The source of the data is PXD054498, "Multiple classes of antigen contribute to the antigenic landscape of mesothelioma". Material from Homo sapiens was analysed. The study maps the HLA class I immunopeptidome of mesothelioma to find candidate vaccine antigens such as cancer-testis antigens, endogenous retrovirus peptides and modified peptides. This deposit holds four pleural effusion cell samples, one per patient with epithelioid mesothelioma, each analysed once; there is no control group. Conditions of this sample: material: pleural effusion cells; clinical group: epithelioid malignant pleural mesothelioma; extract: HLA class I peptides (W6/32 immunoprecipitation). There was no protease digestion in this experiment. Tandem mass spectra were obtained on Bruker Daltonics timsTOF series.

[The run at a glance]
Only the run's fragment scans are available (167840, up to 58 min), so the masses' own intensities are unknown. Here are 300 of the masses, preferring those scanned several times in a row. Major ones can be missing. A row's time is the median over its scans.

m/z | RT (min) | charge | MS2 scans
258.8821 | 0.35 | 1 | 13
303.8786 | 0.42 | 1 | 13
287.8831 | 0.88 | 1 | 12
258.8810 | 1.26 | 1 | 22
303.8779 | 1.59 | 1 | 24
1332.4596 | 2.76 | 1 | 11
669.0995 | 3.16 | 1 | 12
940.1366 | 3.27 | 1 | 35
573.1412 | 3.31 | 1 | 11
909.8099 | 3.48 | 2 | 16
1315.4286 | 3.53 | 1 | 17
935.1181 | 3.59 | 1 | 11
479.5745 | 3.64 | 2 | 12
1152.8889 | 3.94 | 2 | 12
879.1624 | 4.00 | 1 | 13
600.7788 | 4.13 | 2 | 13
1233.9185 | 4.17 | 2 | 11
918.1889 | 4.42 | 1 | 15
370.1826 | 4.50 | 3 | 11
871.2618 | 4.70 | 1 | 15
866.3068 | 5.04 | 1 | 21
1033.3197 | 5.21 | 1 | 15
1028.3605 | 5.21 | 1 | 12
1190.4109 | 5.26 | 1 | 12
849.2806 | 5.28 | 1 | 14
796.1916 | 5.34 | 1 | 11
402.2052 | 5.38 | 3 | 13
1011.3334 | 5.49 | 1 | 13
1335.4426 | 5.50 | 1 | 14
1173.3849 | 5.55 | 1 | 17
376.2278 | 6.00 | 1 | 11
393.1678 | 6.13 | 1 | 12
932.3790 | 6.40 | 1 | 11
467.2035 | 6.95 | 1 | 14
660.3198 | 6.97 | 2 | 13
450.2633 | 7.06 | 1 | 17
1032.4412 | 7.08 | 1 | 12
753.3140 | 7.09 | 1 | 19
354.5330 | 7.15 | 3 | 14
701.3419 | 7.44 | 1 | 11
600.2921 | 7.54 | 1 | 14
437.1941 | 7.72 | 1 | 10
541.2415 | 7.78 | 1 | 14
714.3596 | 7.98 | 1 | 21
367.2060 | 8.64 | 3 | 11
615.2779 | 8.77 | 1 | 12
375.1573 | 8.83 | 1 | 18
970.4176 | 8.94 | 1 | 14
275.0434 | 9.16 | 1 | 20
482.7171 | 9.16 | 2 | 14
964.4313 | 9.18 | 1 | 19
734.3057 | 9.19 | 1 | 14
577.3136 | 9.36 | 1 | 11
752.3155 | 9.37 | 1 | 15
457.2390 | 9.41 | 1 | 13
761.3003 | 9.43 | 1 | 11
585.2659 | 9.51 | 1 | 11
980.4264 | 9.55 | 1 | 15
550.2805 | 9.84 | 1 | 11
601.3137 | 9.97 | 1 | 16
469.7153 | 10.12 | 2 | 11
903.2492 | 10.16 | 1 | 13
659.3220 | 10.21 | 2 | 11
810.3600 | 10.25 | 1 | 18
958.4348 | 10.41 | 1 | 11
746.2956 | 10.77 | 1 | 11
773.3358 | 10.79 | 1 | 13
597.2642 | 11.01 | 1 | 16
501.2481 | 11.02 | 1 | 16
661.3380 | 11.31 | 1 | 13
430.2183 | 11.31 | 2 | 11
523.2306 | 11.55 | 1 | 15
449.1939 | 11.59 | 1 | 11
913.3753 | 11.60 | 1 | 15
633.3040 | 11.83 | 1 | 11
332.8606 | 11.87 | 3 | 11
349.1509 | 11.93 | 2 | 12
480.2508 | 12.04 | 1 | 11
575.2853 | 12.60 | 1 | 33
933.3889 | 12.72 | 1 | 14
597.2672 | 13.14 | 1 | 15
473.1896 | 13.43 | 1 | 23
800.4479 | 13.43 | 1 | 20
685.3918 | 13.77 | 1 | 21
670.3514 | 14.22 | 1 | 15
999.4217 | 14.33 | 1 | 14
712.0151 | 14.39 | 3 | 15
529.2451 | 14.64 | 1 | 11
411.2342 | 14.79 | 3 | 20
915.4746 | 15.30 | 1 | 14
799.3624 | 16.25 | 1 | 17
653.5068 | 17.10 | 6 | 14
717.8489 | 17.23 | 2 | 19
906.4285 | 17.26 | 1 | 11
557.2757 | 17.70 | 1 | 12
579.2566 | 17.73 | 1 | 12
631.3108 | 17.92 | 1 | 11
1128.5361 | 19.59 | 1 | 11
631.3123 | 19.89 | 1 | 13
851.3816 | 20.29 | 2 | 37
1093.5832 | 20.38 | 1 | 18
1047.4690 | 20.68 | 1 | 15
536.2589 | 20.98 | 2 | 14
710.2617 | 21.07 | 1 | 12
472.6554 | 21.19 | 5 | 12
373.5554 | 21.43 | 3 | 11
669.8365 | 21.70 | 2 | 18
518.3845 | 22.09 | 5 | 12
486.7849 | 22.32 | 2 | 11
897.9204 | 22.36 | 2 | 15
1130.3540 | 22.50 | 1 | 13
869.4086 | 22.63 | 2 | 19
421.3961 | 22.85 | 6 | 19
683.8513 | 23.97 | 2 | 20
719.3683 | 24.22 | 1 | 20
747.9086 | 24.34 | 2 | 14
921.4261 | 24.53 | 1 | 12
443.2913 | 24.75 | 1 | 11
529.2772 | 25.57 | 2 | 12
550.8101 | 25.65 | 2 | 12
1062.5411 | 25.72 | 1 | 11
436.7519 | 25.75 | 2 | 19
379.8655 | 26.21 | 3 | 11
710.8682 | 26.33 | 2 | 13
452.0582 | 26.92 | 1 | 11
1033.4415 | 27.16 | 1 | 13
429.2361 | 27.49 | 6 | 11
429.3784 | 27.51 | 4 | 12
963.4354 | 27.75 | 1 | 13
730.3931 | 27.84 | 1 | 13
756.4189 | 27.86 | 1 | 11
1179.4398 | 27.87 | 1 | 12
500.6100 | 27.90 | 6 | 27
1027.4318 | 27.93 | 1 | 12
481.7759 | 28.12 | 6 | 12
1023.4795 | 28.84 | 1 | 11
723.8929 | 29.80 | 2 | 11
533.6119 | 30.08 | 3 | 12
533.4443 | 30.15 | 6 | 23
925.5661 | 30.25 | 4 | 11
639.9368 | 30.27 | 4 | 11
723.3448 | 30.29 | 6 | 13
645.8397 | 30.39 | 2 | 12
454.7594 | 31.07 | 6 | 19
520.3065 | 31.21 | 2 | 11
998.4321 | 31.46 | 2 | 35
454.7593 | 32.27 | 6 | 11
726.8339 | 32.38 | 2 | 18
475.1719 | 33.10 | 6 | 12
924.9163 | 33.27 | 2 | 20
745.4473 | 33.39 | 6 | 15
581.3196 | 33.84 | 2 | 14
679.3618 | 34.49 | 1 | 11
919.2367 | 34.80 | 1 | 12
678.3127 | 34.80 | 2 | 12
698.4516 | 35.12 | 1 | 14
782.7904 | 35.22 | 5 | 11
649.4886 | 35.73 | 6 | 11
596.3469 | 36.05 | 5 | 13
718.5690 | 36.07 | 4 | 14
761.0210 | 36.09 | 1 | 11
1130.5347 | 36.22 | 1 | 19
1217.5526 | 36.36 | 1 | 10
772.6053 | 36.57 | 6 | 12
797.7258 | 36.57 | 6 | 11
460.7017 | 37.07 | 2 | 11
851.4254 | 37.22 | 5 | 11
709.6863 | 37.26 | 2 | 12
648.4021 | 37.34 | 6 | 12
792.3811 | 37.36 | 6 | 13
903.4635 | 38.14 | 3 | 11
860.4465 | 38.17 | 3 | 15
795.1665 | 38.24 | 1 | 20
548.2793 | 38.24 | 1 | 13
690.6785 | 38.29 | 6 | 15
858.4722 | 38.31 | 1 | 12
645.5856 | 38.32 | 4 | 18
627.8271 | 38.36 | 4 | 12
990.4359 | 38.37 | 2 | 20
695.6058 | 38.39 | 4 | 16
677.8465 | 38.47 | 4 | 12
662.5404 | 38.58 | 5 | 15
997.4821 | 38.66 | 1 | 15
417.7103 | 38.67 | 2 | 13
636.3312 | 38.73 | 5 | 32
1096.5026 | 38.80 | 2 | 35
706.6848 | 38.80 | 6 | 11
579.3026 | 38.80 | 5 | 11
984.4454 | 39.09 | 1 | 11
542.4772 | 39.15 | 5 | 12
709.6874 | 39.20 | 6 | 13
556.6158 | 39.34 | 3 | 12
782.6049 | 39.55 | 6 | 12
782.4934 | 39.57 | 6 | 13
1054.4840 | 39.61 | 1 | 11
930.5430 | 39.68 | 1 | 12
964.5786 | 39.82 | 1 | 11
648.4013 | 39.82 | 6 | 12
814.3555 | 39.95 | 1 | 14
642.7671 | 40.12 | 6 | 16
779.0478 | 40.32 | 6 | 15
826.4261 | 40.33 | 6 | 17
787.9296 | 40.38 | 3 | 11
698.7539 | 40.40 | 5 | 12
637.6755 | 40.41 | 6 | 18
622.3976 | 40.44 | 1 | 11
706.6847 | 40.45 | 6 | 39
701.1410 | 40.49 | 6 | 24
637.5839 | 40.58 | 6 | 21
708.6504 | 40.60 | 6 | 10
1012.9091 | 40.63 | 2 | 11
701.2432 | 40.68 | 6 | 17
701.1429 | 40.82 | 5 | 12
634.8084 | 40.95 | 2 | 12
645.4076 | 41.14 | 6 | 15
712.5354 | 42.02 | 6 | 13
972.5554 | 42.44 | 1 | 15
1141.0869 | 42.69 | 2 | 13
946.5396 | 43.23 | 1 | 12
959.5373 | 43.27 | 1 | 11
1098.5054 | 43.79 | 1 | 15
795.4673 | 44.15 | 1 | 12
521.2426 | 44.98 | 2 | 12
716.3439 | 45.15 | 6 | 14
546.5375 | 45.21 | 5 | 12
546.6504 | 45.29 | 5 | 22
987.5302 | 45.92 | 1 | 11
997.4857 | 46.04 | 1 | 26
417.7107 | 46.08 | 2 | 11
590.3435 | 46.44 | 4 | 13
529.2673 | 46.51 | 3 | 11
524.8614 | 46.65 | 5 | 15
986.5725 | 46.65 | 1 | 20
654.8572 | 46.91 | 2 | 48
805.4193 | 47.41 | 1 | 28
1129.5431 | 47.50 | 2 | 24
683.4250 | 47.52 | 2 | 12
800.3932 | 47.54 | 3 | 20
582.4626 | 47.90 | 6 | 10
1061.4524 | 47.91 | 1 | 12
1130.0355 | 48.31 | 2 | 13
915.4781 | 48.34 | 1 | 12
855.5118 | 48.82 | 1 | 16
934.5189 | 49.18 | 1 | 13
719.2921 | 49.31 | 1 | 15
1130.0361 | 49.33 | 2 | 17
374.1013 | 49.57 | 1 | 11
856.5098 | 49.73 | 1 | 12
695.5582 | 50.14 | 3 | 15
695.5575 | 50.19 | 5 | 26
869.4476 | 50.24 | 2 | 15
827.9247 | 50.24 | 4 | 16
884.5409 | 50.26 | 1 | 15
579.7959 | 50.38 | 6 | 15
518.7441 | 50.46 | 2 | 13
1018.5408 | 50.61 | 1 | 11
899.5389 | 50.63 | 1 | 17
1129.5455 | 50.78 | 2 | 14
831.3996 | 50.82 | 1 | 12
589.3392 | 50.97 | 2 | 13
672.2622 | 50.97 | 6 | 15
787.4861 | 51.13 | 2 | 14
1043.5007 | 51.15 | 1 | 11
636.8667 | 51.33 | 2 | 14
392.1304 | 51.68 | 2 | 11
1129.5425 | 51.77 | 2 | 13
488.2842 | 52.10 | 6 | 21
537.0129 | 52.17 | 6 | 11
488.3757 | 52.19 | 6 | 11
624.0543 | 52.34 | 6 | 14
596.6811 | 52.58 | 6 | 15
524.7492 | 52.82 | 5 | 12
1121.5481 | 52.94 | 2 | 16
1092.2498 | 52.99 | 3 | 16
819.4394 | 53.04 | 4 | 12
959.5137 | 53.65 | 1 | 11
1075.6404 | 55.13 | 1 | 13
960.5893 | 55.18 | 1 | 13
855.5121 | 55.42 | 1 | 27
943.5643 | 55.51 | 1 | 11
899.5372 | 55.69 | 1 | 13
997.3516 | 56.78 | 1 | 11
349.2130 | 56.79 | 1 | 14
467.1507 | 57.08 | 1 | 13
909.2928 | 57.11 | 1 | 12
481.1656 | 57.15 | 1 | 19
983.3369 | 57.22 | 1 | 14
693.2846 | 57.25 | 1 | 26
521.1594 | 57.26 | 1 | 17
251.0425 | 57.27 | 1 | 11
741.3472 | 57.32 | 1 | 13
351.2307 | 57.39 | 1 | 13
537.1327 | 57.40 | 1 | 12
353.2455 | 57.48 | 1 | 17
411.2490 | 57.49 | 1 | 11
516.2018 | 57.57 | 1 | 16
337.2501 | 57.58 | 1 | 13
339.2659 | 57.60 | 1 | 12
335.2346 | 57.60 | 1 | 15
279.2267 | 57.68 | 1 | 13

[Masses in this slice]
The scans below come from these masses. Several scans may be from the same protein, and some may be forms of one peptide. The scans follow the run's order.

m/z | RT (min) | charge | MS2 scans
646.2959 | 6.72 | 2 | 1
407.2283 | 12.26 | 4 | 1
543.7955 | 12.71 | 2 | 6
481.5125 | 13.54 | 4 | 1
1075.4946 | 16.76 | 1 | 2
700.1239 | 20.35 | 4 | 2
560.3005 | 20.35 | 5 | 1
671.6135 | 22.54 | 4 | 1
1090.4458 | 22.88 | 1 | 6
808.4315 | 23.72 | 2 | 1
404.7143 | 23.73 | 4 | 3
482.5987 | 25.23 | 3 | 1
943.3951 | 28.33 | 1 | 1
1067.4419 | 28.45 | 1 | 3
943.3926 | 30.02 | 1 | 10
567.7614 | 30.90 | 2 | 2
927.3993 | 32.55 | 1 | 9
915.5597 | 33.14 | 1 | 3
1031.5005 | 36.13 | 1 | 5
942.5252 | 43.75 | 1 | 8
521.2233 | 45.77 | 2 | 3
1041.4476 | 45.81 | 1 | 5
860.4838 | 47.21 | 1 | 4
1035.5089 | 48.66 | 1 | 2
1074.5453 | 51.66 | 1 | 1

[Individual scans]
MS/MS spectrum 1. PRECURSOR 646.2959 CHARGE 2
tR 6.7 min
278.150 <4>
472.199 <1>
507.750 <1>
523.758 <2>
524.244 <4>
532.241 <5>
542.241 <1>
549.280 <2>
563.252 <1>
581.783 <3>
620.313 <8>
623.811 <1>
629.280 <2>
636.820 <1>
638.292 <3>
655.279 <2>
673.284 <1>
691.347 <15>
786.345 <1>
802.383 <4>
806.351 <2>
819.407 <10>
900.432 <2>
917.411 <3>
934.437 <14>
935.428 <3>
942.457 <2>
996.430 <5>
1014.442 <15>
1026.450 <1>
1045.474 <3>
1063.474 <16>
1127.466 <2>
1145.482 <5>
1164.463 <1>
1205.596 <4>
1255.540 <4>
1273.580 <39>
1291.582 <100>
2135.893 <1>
Candidate: EVEDQAARDMK - 0.99
Peak identities: y2 at 278.150, VEDQ internal at 472.199, y9++ at 532.241, y4 at 549.280, y10++ at 581.783, y5 at 620.313, y6 at 691.347, y7-NH3 at 802.383, y7 at 819.407, y8-NH3 at 917.411, y8 at 934.437, y8 isotope at 935.428, b9-H2O at 996.430, b9 at 1014.442, y9-H2O at 1045.474, y9 at 1063.474, b10-H2O at 1127.466, b10 at 1145.482, precursor at 1291.582

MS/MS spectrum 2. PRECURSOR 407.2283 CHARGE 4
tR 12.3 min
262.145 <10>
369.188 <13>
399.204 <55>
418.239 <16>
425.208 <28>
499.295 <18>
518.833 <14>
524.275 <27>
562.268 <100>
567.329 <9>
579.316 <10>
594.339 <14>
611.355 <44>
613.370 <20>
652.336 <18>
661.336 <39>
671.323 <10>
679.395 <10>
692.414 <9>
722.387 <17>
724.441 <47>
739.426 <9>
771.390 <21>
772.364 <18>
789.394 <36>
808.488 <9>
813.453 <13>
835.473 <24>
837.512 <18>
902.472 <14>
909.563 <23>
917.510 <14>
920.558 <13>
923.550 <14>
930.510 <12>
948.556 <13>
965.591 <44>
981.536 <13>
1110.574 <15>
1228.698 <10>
Candidate: IQRTPKIQVYSRH - 0.90
Peak identities: y3 at 399.204, b4 at 499.295, y4 at 562.268, b5-NH3 at 579.316, y5 at 661.336, b6 at 724.441, y6-H2O at 771.390, y6-NH3 at 772.364, y6 at 789.394, precursor++ at 813.453, b7 at 837.512, y7 at 902.472, b8-NH3 at 948.556, b8 at 965.591, y9-NH3 at 1110.574

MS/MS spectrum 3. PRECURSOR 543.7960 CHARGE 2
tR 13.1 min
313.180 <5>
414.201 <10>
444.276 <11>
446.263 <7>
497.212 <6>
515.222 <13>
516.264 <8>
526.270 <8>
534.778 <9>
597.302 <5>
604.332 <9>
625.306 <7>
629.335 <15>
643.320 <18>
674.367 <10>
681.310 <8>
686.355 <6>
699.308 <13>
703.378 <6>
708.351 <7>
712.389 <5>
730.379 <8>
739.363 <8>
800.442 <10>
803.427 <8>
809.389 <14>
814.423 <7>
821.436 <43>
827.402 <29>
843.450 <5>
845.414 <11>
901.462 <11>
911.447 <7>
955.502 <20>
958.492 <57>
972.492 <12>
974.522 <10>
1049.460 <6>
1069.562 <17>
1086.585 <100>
Candidate: KHFETPSKL - 0.99
Peak identities: PSK internal at 313.180, b7++ at 414.201, y4 at 444.276, HFET internal at 515.222, precursor-H2O++ at 534.778, b5-H2O at 625.306, b5 at 643.320, y6 at 674.367, y7-H2O at 803.427, b7-H2O at 809.389, y7 at 821.436, b7 at 827.402, b8 at 955.502, y8 at 958.492, precursor at 1086.585

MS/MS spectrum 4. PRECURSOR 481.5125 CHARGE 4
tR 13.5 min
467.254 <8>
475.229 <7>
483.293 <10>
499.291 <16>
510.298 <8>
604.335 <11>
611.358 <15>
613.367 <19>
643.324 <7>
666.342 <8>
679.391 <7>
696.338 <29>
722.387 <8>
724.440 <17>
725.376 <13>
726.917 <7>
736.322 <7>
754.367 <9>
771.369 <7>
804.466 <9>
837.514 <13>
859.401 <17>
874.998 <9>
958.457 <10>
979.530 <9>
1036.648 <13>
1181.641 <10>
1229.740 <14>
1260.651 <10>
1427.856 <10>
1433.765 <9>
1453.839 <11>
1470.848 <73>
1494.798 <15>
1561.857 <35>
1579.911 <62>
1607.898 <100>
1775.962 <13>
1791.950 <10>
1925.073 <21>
Relative to scan 2, the neutral mass is about 297.14 Da heavier. Shared peaks include that scan's b4, b6 and b7. Moved by the same mass: scan 2's y3 to 696.338 (y6 here), y4 to 859.401 (y7 here), y5 to 958.457 (y8 here).
Candidate: IQRTPKIQVYSRHPAE - 0.99
Peak identities: b8++ at 483.293, b4 at 499.291, y6 at 696.338, b6 at 724.440, b12-H2O++ at 726.917, b13++ at 804.466, b7 at 837.514, y7 at 859.401, y8 at 958.457, b12-NH3 at 1453.839, b12 at 1470.848, a13 at 1579.911, b13 at 1607.898, b15 at 1775.962, y15-H2O at 1791.950

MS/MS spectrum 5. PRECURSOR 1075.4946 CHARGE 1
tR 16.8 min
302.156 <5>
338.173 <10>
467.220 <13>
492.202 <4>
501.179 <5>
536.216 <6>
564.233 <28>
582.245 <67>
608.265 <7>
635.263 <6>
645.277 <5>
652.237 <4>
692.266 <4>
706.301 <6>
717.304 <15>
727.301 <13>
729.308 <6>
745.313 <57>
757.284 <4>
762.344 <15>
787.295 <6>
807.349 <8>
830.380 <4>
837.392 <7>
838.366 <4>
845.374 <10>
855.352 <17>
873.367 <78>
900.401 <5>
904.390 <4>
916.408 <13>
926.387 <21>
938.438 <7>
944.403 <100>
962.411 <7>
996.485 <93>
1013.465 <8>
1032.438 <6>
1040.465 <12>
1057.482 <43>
Candidate: HTVEDYQAI - 0.99
Peak identities: b4 at 467.220, b5-H2O at 564.233, b5 at 582.245, a6 at 717.304, b6-H2O at 727.301, b6 at 745.313, y7 at 837.392, a7 at 845.374, b7-H2O at 855.352, b7 at 873.367, a8 at 916.408, b8-H2O at 926.387, y8 at 938.438, b8 at 944.403, precursor-H2O at 1057.482

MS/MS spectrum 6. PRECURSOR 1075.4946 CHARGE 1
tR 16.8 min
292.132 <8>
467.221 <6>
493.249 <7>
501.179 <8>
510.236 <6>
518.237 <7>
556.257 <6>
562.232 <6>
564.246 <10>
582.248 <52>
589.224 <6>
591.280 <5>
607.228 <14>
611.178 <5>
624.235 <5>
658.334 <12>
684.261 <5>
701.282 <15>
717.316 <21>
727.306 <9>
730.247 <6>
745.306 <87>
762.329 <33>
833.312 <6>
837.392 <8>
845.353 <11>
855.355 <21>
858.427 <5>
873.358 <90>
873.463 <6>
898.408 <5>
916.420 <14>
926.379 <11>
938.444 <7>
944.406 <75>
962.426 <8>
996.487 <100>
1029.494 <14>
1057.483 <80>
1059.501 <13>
The same precursor as scan 5 and at about the same time. The peaks in common include scan 5's b4, b5, b6, b7, b8, y7 and y8.
Candidate: HTVEDYQAI - 0.99
Peak identities: YQ internal at 292.132, b4 at 467.221, b5-H2O at 564.246, b5 at 582.248, y5-H2O at 591.280, a6 at 717.316, b6-H2O at 727.306, b6 at 745.306, y7 at 837.392, b7-H2O at 855.355, b7 at 873.358, a8 at 916.420, b8-H2O at 926.379, y8 at 938.444, b8 at 944.406, precursor-H2O at 1057.483

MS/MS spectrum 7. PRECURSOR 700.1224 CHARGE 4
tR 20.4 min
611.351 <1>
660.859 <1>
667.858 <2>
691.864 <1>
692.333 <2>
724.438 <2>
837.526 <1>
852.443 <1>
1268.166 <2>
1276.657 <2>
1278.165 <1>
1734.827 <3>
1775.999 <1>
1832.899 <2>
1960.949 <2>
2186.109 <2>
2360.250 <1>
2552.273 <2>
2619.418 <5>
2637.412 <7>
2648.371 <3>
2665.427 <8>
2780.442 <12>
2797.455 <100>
Against scan 4, this peptide measures about 874.44 Da heavier. Shared peaks include that scan's b6, b7 and b15. Shifted by that mass: that scan's y8 to 1832.899 (y16 here).
Candidate: IQRTPKIQVYSRHPAENGKSNFLN - 0.90
Peak identities: b6 at 724.438, b7 at 837.526, b22-NH3++ at 1268.166, b22++ at 1276.657, b15 at 1775.999, y16 at 1832.899, y17 at 1960.949, b22 at 2552.273, a23 at 2637.412, b23-NH3 at 2648.371, b23 at 2665.427, precursor at 2797.455

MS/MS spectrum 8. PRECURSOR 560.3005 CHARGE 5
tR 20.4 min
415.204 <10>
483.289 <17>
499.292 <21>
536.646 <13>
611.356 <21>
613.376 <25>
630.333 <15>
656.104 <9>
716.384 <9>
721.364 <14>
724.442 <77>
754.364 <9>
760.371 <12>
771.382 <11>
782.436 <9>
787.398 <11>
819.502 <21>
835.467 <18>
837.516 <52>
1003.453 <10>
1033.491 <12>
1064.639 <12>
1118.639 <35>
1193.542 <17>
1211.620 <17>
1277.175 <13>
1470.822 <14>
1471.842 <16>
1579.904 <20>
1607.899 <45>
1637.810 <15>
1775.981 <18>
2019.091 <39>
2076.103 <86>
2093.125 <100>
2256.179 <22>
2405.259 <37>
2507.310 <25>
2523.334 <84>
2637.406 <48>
The same neutral mass as scan 7, in a different charge state and at about the same time. The peaks in common include scan 7's b6, b7 and b15.
Candidate: IQRTPKIQVYSRHPAENGKSNFLN - 0.90
Peak identities: b8++ at 483.289, b4 at 499.292, b13+++ at 536.646, b6 at 724.442, b7-H2O at 819.502, b7 at 837.516, b9 at 1064.639, b12 at 1470.822, b12 isotope at 1471.842, a13 at 1579.904, b13 at 1607.899, b15 at 1775.981, b17 at 2019.091, b18 at 2076.103, b21 at 2405.259

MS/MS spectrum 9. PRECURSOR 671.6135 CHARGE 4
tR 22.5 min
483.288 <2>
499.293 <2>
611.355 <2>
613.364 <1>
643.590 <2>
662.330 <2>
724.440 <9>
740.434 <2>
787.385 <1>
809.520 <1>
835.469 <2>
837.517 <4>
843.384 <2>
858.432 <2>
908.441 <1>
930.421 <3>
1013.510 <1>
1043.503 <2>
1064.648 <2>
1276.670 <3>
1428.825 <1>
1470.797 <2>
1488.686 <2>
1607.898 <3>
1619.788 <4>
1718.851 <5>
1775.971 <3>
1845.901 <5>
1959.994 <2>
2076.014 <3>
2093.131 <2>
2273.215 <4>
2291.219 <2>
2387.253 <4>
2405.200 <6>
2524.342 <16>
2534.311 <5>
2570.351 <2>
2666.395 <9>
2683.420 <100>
Against scan 7, the neutral mass is about 114.04 Da lighter. Recurring here: scan 7's b6, b7, b15 and b22++. Moved by the same mass: that scan's y16 to 1718.851 (y15 here).
Candidate: IQRTPKIQVYSRHPAENGKSNFL - 0.99
Peak identities: b8++ at 483.288, b4 at 499.293, b6 at 724.440, a7 at 809.520, b7 at 837.517, y8 at 908.441, b9 at 1064.648, b22++ at 1276.670, b13 at 1607.898, y14 at 1619.788, y15 at 1718.851, b15 at 1775.971, y17 at 1959.994, b20-H2O at 2273.215, b20 at 2291.219, b21-H2O at 2387.253, b22-H2O at 2534.311, y22 at 2570.351, precursor at 2683.420

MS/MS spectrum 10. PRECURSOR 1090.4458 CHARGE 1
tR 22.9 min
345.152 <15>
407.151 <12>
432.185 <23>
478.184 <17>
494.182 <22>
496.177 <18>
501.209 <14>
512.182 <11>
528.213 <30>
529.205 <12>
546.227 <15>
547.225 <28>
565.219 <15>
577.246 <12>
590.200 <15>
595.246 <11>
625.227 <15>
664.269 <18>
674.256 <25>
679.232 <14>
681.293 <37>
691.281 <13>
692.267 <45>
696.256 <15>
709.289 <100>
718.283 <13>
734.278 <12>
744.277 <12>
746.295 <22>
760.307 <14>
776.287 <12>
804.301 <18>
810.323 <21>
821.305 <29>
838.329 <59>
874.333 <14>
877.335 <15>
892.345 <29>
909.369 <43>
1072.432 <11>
Candidate: NVMSNYEAY - 0.99
Peak identities: b3 at 345.152, NYE internal at 407.151, b4 at 432.185, NYEA internal at 478.184, SNYE internal at 494.182, MSNY internal at 496.177, b5-H2O at 528.213, b5-NH3 at 529.205, b5 at 546.227, a6 at 681.293, b6-H2O at 691.281, b6-NH3 at 692.267, b6 at 709.289, y6 at 746.295, b7-NH3 at 821.305, b7 at 838.329, y7 at 877.335, b8-NH3 at 892.345, b8 at 909.369, precursor-H2O at 1072.432

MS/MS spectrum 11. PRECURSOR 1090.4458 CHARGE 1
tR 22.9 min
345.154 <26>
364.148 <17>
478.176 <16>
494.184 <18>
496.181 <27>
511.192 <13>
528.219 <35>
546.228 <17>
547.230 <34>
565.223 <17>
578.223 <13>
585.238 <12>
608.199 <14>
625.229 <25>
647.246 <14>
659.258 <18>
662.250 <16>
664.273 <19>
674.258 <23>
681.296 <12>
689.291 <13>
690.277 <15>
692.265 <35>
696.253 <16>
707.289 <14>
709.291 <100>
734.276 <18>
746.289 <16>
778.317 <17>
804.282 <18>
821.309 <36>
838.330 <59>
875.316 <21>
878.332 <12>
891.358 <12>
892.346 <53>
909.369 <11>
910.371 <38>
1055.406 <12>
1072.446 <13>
The same precursor as scan 10 and at about the same time. The peaks in common include scan 10's b3, b5, b6, b7, b8 and y6.
Candidate: NVMSNYEAY - 0.99
Peak identities: b3 at 345.154, y3-H2O at 364.148, SNYE internal at 494.184, MSNY internal at 496.181, b5-H2O at 528.219, b5 at 546.228, y5 at 659.258, a6 at 681.296, b6-NH3 at 692.265, b6 at 709.291, y6 at 746.289, b7-NH3 at 821.309, b7 at 838.330, b8-H2O at 891.358, b8-NH3 at 892.346, b8 at 909.369

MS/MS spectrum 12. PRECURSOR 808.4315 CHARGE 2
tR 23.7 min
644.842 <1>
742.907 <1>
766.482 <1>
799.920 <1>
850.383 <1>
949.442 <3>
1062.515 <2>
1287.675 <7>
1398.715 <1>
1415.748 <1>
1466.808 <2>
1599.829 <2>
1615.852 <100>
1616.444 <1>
Candidate: LSQPKIVKWDRDM - 0.99
Peak identities: y12-H2O++ at 742.907, b7 at 766.482, precursor-NH3++ at 799.920, y6 at 850.383, y7 at 949.442, y8 at 1062.515, y10 at 1287.675, y11-NH3 at 1398.715, y11 at 1415.748, b12 at 1466.808, precursor at 1615.852

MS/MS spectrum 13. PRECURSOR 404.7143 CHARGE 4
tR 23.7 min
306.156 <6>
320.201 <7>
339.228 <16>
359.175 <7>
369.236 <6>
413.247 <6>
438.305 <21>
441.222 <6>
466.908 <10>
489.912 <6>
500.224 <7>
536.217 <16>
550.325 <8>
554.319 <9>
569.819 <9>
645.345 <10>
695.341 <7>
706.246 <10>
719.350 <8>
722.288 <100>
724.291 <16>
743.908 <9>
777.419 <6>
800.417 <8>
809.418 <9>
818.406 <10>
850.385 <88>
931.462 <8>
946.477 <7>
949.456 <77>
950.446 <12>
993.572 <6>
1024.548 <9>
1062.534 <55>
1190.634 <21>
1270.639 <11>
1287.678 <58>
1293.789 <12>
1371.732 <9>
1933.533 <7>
Same neutral mass as scan 12, at another charge and at about the same time. The peaks in common include scan 12's y6, y7, y8 and y10.
Candidate: LSQPKIVKWDRDM - 0.90
Peak identities: PKIV internal at 438.305, y4 at 536.217, b5 at 554.319, y5 at 722.288, y6 at 850.385, y7 at 949.456, y7 isotope at 950.446, y8 at 1062.534, y9 at 1190.634, y10-NH3 at 1270.639, y10 at 1287.678

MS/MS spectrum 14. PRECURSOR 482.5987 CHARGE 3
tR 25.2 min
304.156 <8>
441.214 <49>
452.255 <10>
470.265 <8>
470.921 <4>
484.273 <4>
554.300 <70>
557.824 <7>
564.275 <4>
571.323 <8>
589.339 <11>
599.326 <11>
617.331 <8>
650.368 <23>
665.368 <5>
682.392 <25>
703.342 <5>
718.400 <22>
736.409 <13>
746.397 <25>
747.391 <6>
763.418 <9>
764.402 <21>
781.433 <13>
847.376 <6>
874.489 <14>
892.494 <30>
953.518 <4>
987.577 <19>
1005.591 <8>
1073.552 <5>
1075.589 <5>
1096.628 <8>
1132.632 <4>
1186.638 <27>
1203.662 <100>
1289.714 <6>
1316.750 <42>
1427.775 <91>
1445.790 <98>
Candidate: EIARFFKLHER - 0.99
Peak identities: y2 at 304.156, y3 at 441.214, b4-H2O at 452.255, b4 at 470.265, y4 at 554.300, y8-H2O++ at 557.824, a5 at 589.339, b5-H2O at 599.326, b5 at 617.331, y10-NH3++ at 650.368, y5-NH3 at 665.368, y5 at 682.392, a6 at 736.409, b6-H2O at 746.397, b6-NH3 at 747.391, b6 at 764.402, b7-H2O at 874.489, b7 at 892.494, b8-H2O at 987.577, b8 at 1005.591, y8 at 1132.632, y9-NH3 at 1186.638, y9 at 1203.662, y10 at 1316.750, precursor at 1445.790

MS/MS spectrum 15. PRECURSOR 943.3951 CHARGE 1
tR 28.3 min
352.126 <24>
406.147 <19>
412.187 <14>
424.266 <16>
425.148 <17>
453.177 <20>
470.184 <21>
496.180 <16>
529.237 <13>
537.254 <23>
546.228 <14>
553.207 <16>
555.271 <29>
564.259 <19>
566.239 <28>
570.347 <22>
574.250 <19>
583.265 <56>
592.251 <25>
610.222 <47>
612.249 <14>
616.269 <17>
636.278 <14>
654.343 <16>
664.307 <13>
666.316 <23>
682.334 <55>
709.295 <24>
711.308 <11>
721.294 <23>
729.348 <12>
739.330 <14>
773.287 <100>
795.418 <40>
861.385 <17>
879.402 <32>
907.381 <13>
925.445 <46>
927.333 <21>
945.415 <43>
Candidate: AVYGGGSM[Oxidation]W - 0.99
Peak identities: y2 at 352.126, y4 at 496.180, y6-CH4SO at 546.228, y5 at 553.207, b7-H2O at 574.250, b7 at 592.251, y6 at 610.222, y7-CH4SO at 709.295, a8 at 711.308, b8-H2O at 721.294, b8 at 739.330, y7 at 773.287, precursor-CH4SO at 879.402

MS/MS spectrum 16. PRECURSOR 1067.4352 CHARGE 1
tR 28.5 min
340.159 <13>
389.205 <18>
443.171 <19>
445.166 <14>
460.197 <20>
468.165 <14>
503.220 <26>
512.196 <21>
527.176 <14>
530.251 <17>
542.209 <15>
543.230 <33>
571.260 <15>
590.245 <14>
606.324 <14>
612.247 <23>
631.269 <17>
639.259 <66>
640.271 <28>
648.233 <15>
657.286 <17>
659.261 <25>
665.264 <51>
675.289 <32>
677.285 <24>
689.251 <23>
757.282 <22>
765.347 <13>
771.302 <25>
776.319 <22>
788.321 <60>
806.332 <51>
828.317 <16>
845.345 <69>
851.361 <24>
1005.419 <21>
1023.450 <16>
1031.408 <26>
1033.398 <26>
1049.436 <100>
Candidate: ESSVGTNMGW - 0.99
Peak identities: b5 at 460.197, b6-H2O at 543.230, y6-NH3 at 648.233, b7-H2O at 657.286, y6 at 665.264, b7 at 675.289, b8-H2O at 788.321, b8 at 806.332, b9-H2O at 845.345, y8 at 851.361, precursor-H2O at 1049.436

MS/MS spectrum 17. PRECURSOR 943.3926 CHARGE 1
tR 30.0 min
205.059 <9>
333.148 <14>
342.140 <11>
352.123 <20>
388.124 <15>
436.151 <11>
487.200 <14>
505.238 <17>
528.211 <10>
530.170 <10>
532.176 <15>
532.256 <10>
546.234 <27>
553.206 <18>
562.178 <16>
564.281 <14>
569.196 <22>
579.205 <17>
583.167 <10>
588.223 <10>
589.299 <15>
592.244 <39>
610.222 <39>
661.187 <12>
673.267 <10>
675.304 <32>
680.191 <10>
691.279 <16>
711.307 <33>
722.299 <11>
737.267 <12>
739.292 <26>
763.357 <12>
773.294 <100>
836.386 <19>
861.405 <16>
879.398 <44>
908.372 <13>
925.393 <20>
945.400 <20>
Same precursor as scan 15, but 2 min later. The peaks in common include that scan's b7, y2, y5, y6 and y7.
Candidate: AVYGGGSM[Oxidation]W - 0.99
Peak identities: y2 at 352.123, b6 at 505.238, y6-CH4SO at 546.234, y5 at 553.206, a7 at 564.281, b7 at 592.244, y6 at 610.222, b8-CH4SO at 675.304, a8 at 711.307, b8 at 739.292, y7 at 773.294, precursor-CH4SO at 879.398, precursor-H2O at 925.393

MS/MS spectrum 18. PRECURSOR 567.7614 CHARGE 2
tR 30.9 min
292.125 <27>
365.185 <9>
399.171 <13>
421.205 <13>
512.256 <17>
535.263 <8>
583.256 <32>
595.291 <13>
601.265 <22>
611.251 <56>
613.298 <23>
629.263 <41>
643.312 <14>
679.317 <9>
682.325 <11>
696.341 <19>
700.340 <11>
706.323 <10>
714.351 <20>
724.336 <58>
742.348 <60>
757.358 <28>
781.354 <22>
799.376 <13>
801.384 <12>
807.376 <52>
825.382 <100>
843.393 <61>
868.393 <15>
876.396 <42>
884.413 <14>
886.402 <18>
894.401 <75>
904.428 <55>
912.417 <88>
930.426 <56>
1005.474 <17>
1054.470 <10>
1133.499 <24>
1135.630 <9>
Candidate: ETFNHLTSW - 0.99
Peak identities: y2 at 292.125, NHL internal at 365.185, FNH internal at 399.171, FNHL internal at 512.256, a5 at 601.265, b5-H2O at 611.251, b5 at 629.263, y5 at 643.312, a6 at 714.351, b6-H2O at 724.336, b6 at 742.348, y6 at 757.358, b7-H2O at 825.382, b7 at 843.393, y7 at 904.428, b8-H2O at 912.417, b8 at 930.426, y8 at 1005.474

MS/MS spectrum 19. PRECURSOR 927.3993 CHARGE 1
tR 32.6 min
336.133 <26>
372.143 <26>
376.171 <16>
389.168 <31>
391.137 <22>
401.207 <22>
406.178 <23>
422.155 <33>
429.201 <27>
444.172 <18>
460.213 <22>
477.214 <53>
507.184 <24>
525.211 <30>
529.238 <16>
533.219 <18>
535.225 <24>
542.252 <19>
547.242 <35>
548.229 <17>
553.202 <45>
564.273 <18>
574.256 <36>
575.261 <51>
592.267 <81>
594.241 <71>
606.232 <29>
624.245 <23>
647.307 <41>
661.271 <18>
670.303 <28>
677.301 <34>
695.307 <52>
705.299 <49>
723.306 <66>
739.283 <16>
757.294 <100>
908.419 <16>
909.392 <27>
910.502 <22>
Relative to scan 17, this peptide measures about 15.99 Da lighter. Shifted by that mass: scan 17's b8 to 723.306, y2 to 336.133, y6 to 594.241, y7 to 757.294.
Candidate: AVYGGGSMW - 0.99
Peak identities: y2 at 336.133, a7 at 564.273, b7-H2O at 574.256, b7 at 592.267, y6 at 594.241, a8 at 695.307, b8-H2O at 705.299, b8 at 723.306, y7-H2O at 739.283, y7 at 757.294, precursor-H2O at 909.392

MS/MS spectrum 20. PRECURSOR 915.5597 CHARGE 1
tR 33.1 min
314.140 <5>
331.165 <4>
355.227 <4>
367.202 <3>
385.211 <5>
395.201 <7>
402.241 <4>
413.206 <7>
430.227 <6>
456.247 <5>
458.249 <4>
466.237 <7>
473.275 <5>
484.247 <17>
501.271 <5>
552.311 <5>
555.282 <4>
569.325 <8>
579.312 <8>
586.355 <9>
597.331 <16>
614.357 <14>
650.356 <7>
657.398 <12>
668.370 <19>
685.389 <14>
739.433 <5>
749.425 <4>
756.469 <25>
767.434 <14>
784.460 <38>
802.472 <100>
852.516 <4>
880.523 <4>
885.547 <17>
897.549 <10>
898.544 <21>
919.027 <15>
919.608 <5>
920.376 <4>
Candidate: SRSVALAVL - 0.95
Peak identities: b3 at 331.165, VALA internal at 355.227, a4 at 402.241, b4-NH3 at 413.206, b4 at 430.227, a5 at 473.275, b5-NH3 at 484.247, b5 at 501.271, a6 at 586.355, b6-NH3 at 597.331, b6 at 614.357, a7 at 657.398, b7-NH3 at 668.370, b7 at 685.389, a8 at 756.469, b8-NH3 at 767.434, b8 at 784.460, precursor-H2O at 897.549, precursor-NH3 at 898.544

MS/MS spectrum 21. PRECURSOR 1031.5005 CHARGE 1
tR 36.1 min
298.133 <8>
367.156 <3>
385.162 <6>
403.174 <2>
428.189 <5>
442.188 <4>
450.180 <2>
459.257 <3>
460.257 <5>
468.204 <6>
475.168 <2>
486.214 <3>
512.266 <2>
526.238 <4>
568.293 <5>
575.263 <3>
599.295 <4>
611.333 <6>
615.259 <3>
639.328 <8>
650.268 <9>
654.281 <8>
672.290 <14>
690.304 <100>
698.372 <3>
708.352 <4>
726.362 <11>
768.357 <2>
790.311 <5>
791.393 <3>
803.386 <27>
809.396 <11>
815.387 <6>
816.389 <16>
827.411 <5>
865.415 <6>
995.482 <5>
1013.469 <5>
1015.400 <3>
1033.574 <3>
Candidate: EVLPEASTW - 0.99
Peak identities: PEA internal at 298.133, PEAST internal at 486.214, b5 at 568.293, a6 at 611.333, b6 at 639.328, y6-H2O at 672.290, y6 at 690.304, a7 at 698.372, b7-H2O at 708.352, b7 at 726.362, y7 at 803.386, b8-H2O at 809.396, b8 at 827.411

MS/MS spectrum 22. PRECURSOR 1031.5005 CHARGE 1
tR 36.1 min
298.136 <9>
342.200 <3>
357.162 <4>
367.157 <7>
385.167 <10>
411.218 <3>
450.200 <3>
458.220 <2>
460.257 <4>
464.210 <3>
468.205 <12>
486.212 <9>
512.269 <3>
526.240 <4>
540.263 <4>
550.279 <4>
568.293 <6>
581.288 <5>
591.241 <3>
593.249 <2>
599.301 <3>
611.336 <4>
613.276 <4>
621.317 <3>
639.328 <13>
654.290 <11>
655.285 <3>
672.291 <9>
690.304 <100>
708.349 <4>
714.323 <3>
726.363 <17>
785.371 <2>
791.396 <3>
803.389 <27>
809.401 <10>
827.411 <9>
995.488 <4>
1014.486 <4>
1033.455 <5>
The same precursor as scan 21 and at about the same time. Shared peaks include that scan's b5, b6, b7, b8, y6 and y7.
Candidate: EVLPEASTW - 0.99
Peak identities: PEA internal at 298.136, b3 at 342.200, PEAS internal at 385.167, LPEA internal at 411.218, y4 at 464.210, PEAST internal at 486.212, b5-H2O at 550.279, b5 at 568.293, y5 at 593.249, a6 at 611.336, b6-H2O at 621.317, b6 at 639.328, y6-H2O at 672.291, y6 at 690.304, b7-H2O at 708.349, b7 at 726.363, y7-H2O at 785.371, y7 at 803.389, b8-H2O at 809.401, b8 at 827.411

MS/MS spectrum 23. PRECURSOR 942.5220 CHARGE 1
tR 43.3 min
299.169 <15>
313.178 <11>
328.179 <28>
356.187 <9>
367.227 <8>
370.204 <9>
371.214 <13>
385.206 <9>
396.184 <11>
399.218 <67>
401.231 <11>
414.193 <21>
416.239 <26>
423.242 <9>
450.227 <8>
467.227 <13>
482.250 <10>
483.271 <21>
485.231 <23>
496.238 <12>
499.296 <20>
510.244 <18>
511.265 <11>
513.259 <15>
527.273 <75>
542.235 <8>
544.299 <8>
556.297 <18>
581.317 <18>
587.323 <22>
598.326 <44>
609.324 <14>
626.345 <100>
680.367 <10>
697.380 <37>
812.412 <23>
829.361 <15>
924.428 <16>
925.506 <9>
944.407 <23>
Candidate: DVIAQVANL - 0.99
Peak identities: y3-H2O at 299.169, IAQ internal at 313.178, b3 at 328.179, AQVA internal at 370.204, b4 at 399.218, y4 at 416.239, b5-NH3 at 510.244, b5 at 527.273, y5 at 544.299, y6-NH3 at 598.326, b6-NH3 at 609.324, b6 at 626.345, b7-NH3 at 680.367, b7 at 697.380, precursor-NH3 at 925.506

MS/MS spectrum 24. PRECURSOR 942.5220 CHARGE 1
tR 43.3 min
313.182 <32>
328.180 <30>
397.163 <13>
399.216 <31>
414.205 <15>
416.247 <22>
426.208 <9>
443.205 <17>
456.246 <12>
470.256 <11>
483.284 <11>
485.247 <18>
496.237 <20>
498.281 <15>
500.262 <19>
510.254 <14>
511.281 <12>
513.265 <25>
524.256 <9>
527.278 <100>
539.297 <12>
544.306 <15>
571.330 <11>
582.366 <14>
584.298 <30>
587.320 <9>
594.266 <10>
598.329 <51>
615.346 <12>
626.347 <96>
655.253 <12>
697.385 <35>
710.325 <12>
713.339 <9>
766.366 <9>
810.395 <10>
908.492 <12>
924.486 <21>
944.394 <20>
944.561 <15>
Same precursor as scan 23 and at about the same time. Shared peaks include scan 23's b3, b4, b5, b6, b7, y4 and y5.
Candidate: DVIAQVANL - 0.99
Peak identities: IAQ internal at 313.182, b3 at 328.180, b4 at 399.216, y4 at 416.247, b5-NH3 at 510.254, b5 at 527.278, y5 at 544.306, y6 at 615.346, b6 at 626.347, b7 at 697.385

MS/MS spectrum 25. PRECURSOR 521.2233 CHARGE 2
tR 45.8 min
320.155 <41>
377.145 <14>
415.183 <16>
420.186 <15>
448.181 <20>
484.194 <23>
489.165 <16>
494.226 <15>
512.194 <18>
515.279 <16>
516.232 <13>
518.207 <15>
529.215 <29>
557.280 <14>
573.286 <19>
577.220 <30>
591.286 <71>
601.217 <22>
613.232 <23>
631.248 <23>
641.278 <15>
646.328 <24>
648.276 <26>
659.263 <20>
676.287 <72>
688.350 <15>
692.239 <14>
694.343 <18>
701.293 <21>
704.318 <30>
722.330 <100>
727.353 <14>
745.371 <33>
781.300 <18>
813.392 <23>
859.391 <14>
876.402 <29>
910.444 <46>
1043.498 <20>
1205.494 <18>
Candidate: DIADNFEAF - 0.98
Peak identities: b4 at 415.183, b5-NH3 at 512.194, b5 at 529.215, b6-NH3 at 659.263, b6 at 676.287, b8 at 876.402

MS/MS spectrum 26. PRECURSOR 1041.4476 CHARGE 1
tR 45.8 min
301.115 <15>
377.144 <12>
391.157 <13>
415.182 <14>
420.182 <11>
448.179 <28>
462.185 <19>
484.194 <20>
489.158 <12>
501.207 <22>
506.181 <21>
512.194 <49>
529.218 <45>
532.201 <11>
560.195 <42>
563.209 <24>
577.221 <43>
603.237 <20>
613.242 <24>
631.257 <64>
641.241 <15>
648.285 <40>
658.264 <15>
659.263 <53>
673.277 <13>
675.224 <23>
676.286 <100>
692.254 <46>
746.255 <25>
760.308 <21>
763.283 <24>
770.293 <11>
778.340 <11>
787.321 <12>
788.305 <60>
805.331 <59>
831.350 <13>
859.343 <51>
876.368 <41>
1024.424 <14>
The same neutral mass as scan 25, at another charge and at about the same time. The peaks in common include scan 25's b4, b5 and b6.
Candidate: DIADNFEAF - 0.99
Peak identities: ADN internal at 301.115, DNF internal at 377.144, NFE internal at 391.157, b4 at 415.182, ADNF internal at 448.179, DNFE internal at 506.181, b5-NH3 at 512.194, b5 at 529.218, a6 at 648.285, b6-H2O at 658.264, b6-NH3 at 659.263, b6 at 676.286, b7-H2O at 787.321, b7-NH3 at 788.305, b7 at 805.331, b8-NH3 at 859.343, b8 at 876.368, precursor-NH3 at 1024.424

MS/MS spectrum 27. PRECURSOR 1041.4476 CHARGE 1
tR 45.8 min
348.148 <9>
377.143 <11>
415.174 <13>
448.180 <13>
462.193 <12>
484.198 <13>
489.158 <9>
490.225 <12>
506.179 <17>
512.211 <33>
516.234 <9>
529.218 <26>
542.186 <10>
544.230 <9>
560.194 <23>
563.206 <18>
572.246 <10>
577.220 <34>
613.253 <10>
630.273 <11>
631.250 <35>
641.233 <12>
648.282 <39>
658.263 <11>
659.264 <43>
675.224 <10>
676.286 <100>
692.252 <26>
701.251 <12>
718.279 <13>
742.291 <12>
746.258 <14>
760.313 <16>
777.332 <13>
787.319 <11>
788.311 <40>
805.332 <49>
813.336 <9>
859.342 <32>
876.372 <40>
Same precursor as scan 26 and at about the same time. Shared peaks include scan 26's b4, b5, b6, b7 and b8.
Candidate: DIADNFEAF - 0.99
Peak identities: y3-H2O at 348.148, DNF internal at 377.143, b4 at 415.174, ADNF internal at 448.180, NFEA internal at 462.193, DNFE internal at 506.179, b5-NH3 at 512.211, b5 at 529.218, a6 at 648.282, b6-H2O at 658.263, b6-NH3 at 659.264, b6 at 676.286, y6 at 742.291, a7 at 777.332, b7-H2O at 787.319, b7-NH3 at 788.311, b7 at 805.332, y7 at 813.336, b8-NH3 at 859.342, b8 at 876.372

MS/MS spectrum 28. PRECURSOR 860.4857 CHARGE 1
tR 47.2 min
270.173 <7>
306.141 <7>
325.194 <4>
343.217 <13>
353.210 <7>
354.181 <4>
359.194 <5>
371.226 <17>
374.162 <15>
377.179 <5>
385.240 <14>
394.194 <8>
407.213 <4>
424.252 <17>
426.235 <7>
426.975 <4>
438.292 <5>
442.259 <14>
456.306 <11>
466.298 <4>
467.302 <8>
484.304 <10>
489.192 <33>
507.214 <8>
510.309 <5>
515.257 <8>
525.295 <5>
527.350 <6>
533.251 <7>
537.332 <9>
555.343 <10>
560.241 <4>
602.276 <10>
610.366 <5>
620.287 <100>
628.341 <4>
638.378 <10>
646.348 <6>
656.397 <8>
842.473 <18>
Candidate: ITIGVATW - 0.99
Peak identities: IGV internal at 270.173, y2 at 306.141, TIGV internal at 371.226, y3 at 377.179, b4 at 385.240, a5 at 456.306, b5-H2O at 466.298, b5 at 484.304, y5-H2O at 515.257, a6 at 527.350, b6-H2O at 537.332, b6 at 555.343, y6-H2O at 628.341, b7-H2O at 638.378, y6 at 646.348, b7 at 656.397, precursor-H2O at 842.473

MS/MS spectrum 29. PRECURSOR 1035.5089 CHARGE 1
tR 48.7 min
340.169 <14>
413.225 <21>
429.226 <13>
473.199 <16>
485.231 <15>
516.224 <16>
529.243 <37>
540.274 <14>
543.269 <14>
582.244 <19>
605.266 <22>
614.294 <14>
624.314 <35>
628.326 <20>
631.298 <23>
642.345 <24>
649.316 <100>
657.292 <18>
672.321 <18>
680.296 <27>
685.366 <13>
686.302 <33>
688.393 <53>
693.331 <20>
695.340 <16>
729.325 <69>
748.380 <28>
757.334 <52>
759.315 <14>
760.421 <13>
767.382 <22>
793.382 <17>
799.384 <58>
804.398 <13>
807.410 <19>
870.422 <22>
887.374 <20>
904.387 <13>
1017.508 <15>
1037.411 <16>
Candidate: KEEALNNAF - 0.85; alternatively something else - 0.15
Peak identities: y6 at 649.316, b6 at 685.366, b7 at 799.384, b8 at 870.422, precursor-H2O at 1017.508

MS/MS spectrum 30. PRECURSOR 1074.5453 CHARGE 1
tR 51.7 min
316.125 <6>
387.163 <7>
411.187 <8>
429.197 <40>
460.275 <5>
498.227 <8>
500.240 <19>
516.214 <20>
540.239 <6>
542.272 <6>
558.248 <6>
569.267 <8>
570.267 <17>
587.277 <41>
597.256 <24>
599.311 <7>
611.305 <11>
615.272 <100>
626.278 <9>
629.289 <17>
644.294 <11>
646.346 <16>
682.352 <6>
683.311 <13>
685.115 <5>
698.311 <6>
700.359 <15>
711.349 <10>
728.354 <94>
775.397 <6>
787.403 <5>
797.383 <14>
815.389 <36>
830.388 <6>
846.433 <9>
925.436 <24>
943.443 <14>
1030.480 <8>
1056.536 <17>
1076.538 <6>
Candidate: EVAEWISQL - 0.99
Peak identities: EW internal at 316.125, AEW internal at 387.163, b4-H2O at 411.187, b4 at 429.197, y4 at 460.275, AEWI internal at 500.240, a5 at 587.277, b5-H2O at 597.256, b5 at 615.272, y5 at 646.346, a6 at 700.359, b6 at 728.354, y6 at 775.397, a7 at 787.403, b7-H2O at 797.383, b7 at 815.389, y7 at 846.433, b8-H2O at 925.436, b8 at 943.443, precursor-H2O at 1056.536

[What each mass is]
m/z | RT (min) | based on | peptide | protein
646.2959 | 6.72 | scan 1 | EVEDQAARDMK | DDX42
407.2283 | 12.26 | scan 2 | IQRTPKIQVYSRH | B2M
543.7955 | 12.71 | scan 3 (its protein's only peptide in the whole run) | KHFETPSKL | ZNF770 (rests on one peptide)
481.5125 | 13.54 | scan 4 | IQRTPKIQVYSRHPAE | B2M
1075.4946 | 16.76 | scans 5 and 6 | HTVEDYQAI | CCT7
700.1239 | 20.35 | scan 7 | IQRTPKIQVYSRHPAENGKSNFLN | B2M
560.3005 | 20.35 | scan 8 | IQRTPKIQVYSRHPAENGKSNFLN | B2M
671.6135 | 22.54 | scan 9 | IQRTPKIQVYSRHPAENGKSNFL | B2M
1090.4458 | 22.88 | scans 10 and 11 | NVMSNYEAY | DDX42
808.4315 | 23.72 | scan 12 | LSQPKIVKWDRDM | B2M
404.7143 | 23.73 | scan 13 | LSQPKIVKWDRDM | B2M
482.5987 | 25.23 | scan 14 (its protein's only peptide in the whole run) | EIARFFKLHER | CORO1C (rests on one peptide)
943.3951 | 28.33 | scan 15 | AVYGGGSM[Oxidation]W | DDX42
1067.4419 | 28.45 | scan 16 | ESSVGTNMGW | RRP15
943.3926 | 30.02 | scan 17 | AVYGGGSM[Oxidation]W | DDX42
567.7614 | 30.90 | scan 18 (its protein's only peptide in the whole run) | ETFNHLTSW | RAB2B (rests on one peptide)
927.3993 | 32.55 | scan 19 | AVYGGGSMW | DDX42
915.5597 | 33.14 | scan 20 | SRSVALAVL | B2M
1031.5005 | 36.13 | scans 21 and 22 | EVLPEASTW | HELZ2
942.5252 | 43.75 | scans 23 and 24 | DVIAQVANL | TRPM2
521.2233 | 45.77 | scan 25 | DIADNFEAF | CCT7
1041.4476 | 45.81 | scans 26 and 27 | DIADNFEAF | CCT7
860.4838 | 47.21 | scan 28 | ITIGVATW | TRPM2
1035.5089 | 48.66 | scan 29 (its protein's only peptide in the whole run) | KEEALNNAF | ASAP2 (rests on one peptide)
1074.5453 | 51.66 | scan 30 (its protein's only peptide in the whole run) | EVAEWISQL | SAMD15 (rests on one peptide)

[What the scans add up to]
- Scans 1, 10, 11, 15, 17 and 19: 3 peptides of ATP-dependent RNA helicase DDX42 (DDX42, Q86XP3). These scans cover residues 122-132, 359-367 and 677-685 of its 938 residues.
- Scans 2, 4, 7, 8, 9, 12, 13 and 20: 6 peptides of Beta-2-microglobulin (B2M, P61769). These scans cover residues 2-10, 21-44 and 107-119 of its 119 residues.
- Scans 5, 6, 25, 26 and 27: 2 peptides of T-complex protein 1 subunit eta (CCT7, Q99832). These scans cover residues 258-266 and 483-491 of its 543 residues.
- Scans 23, 24 and 28: 2 peptides of Transient receptor potential cation channel subfamily M member 2 (TRPM2, O94759). These scans cover residues 237-244 and 361-369 of its 1503 residues.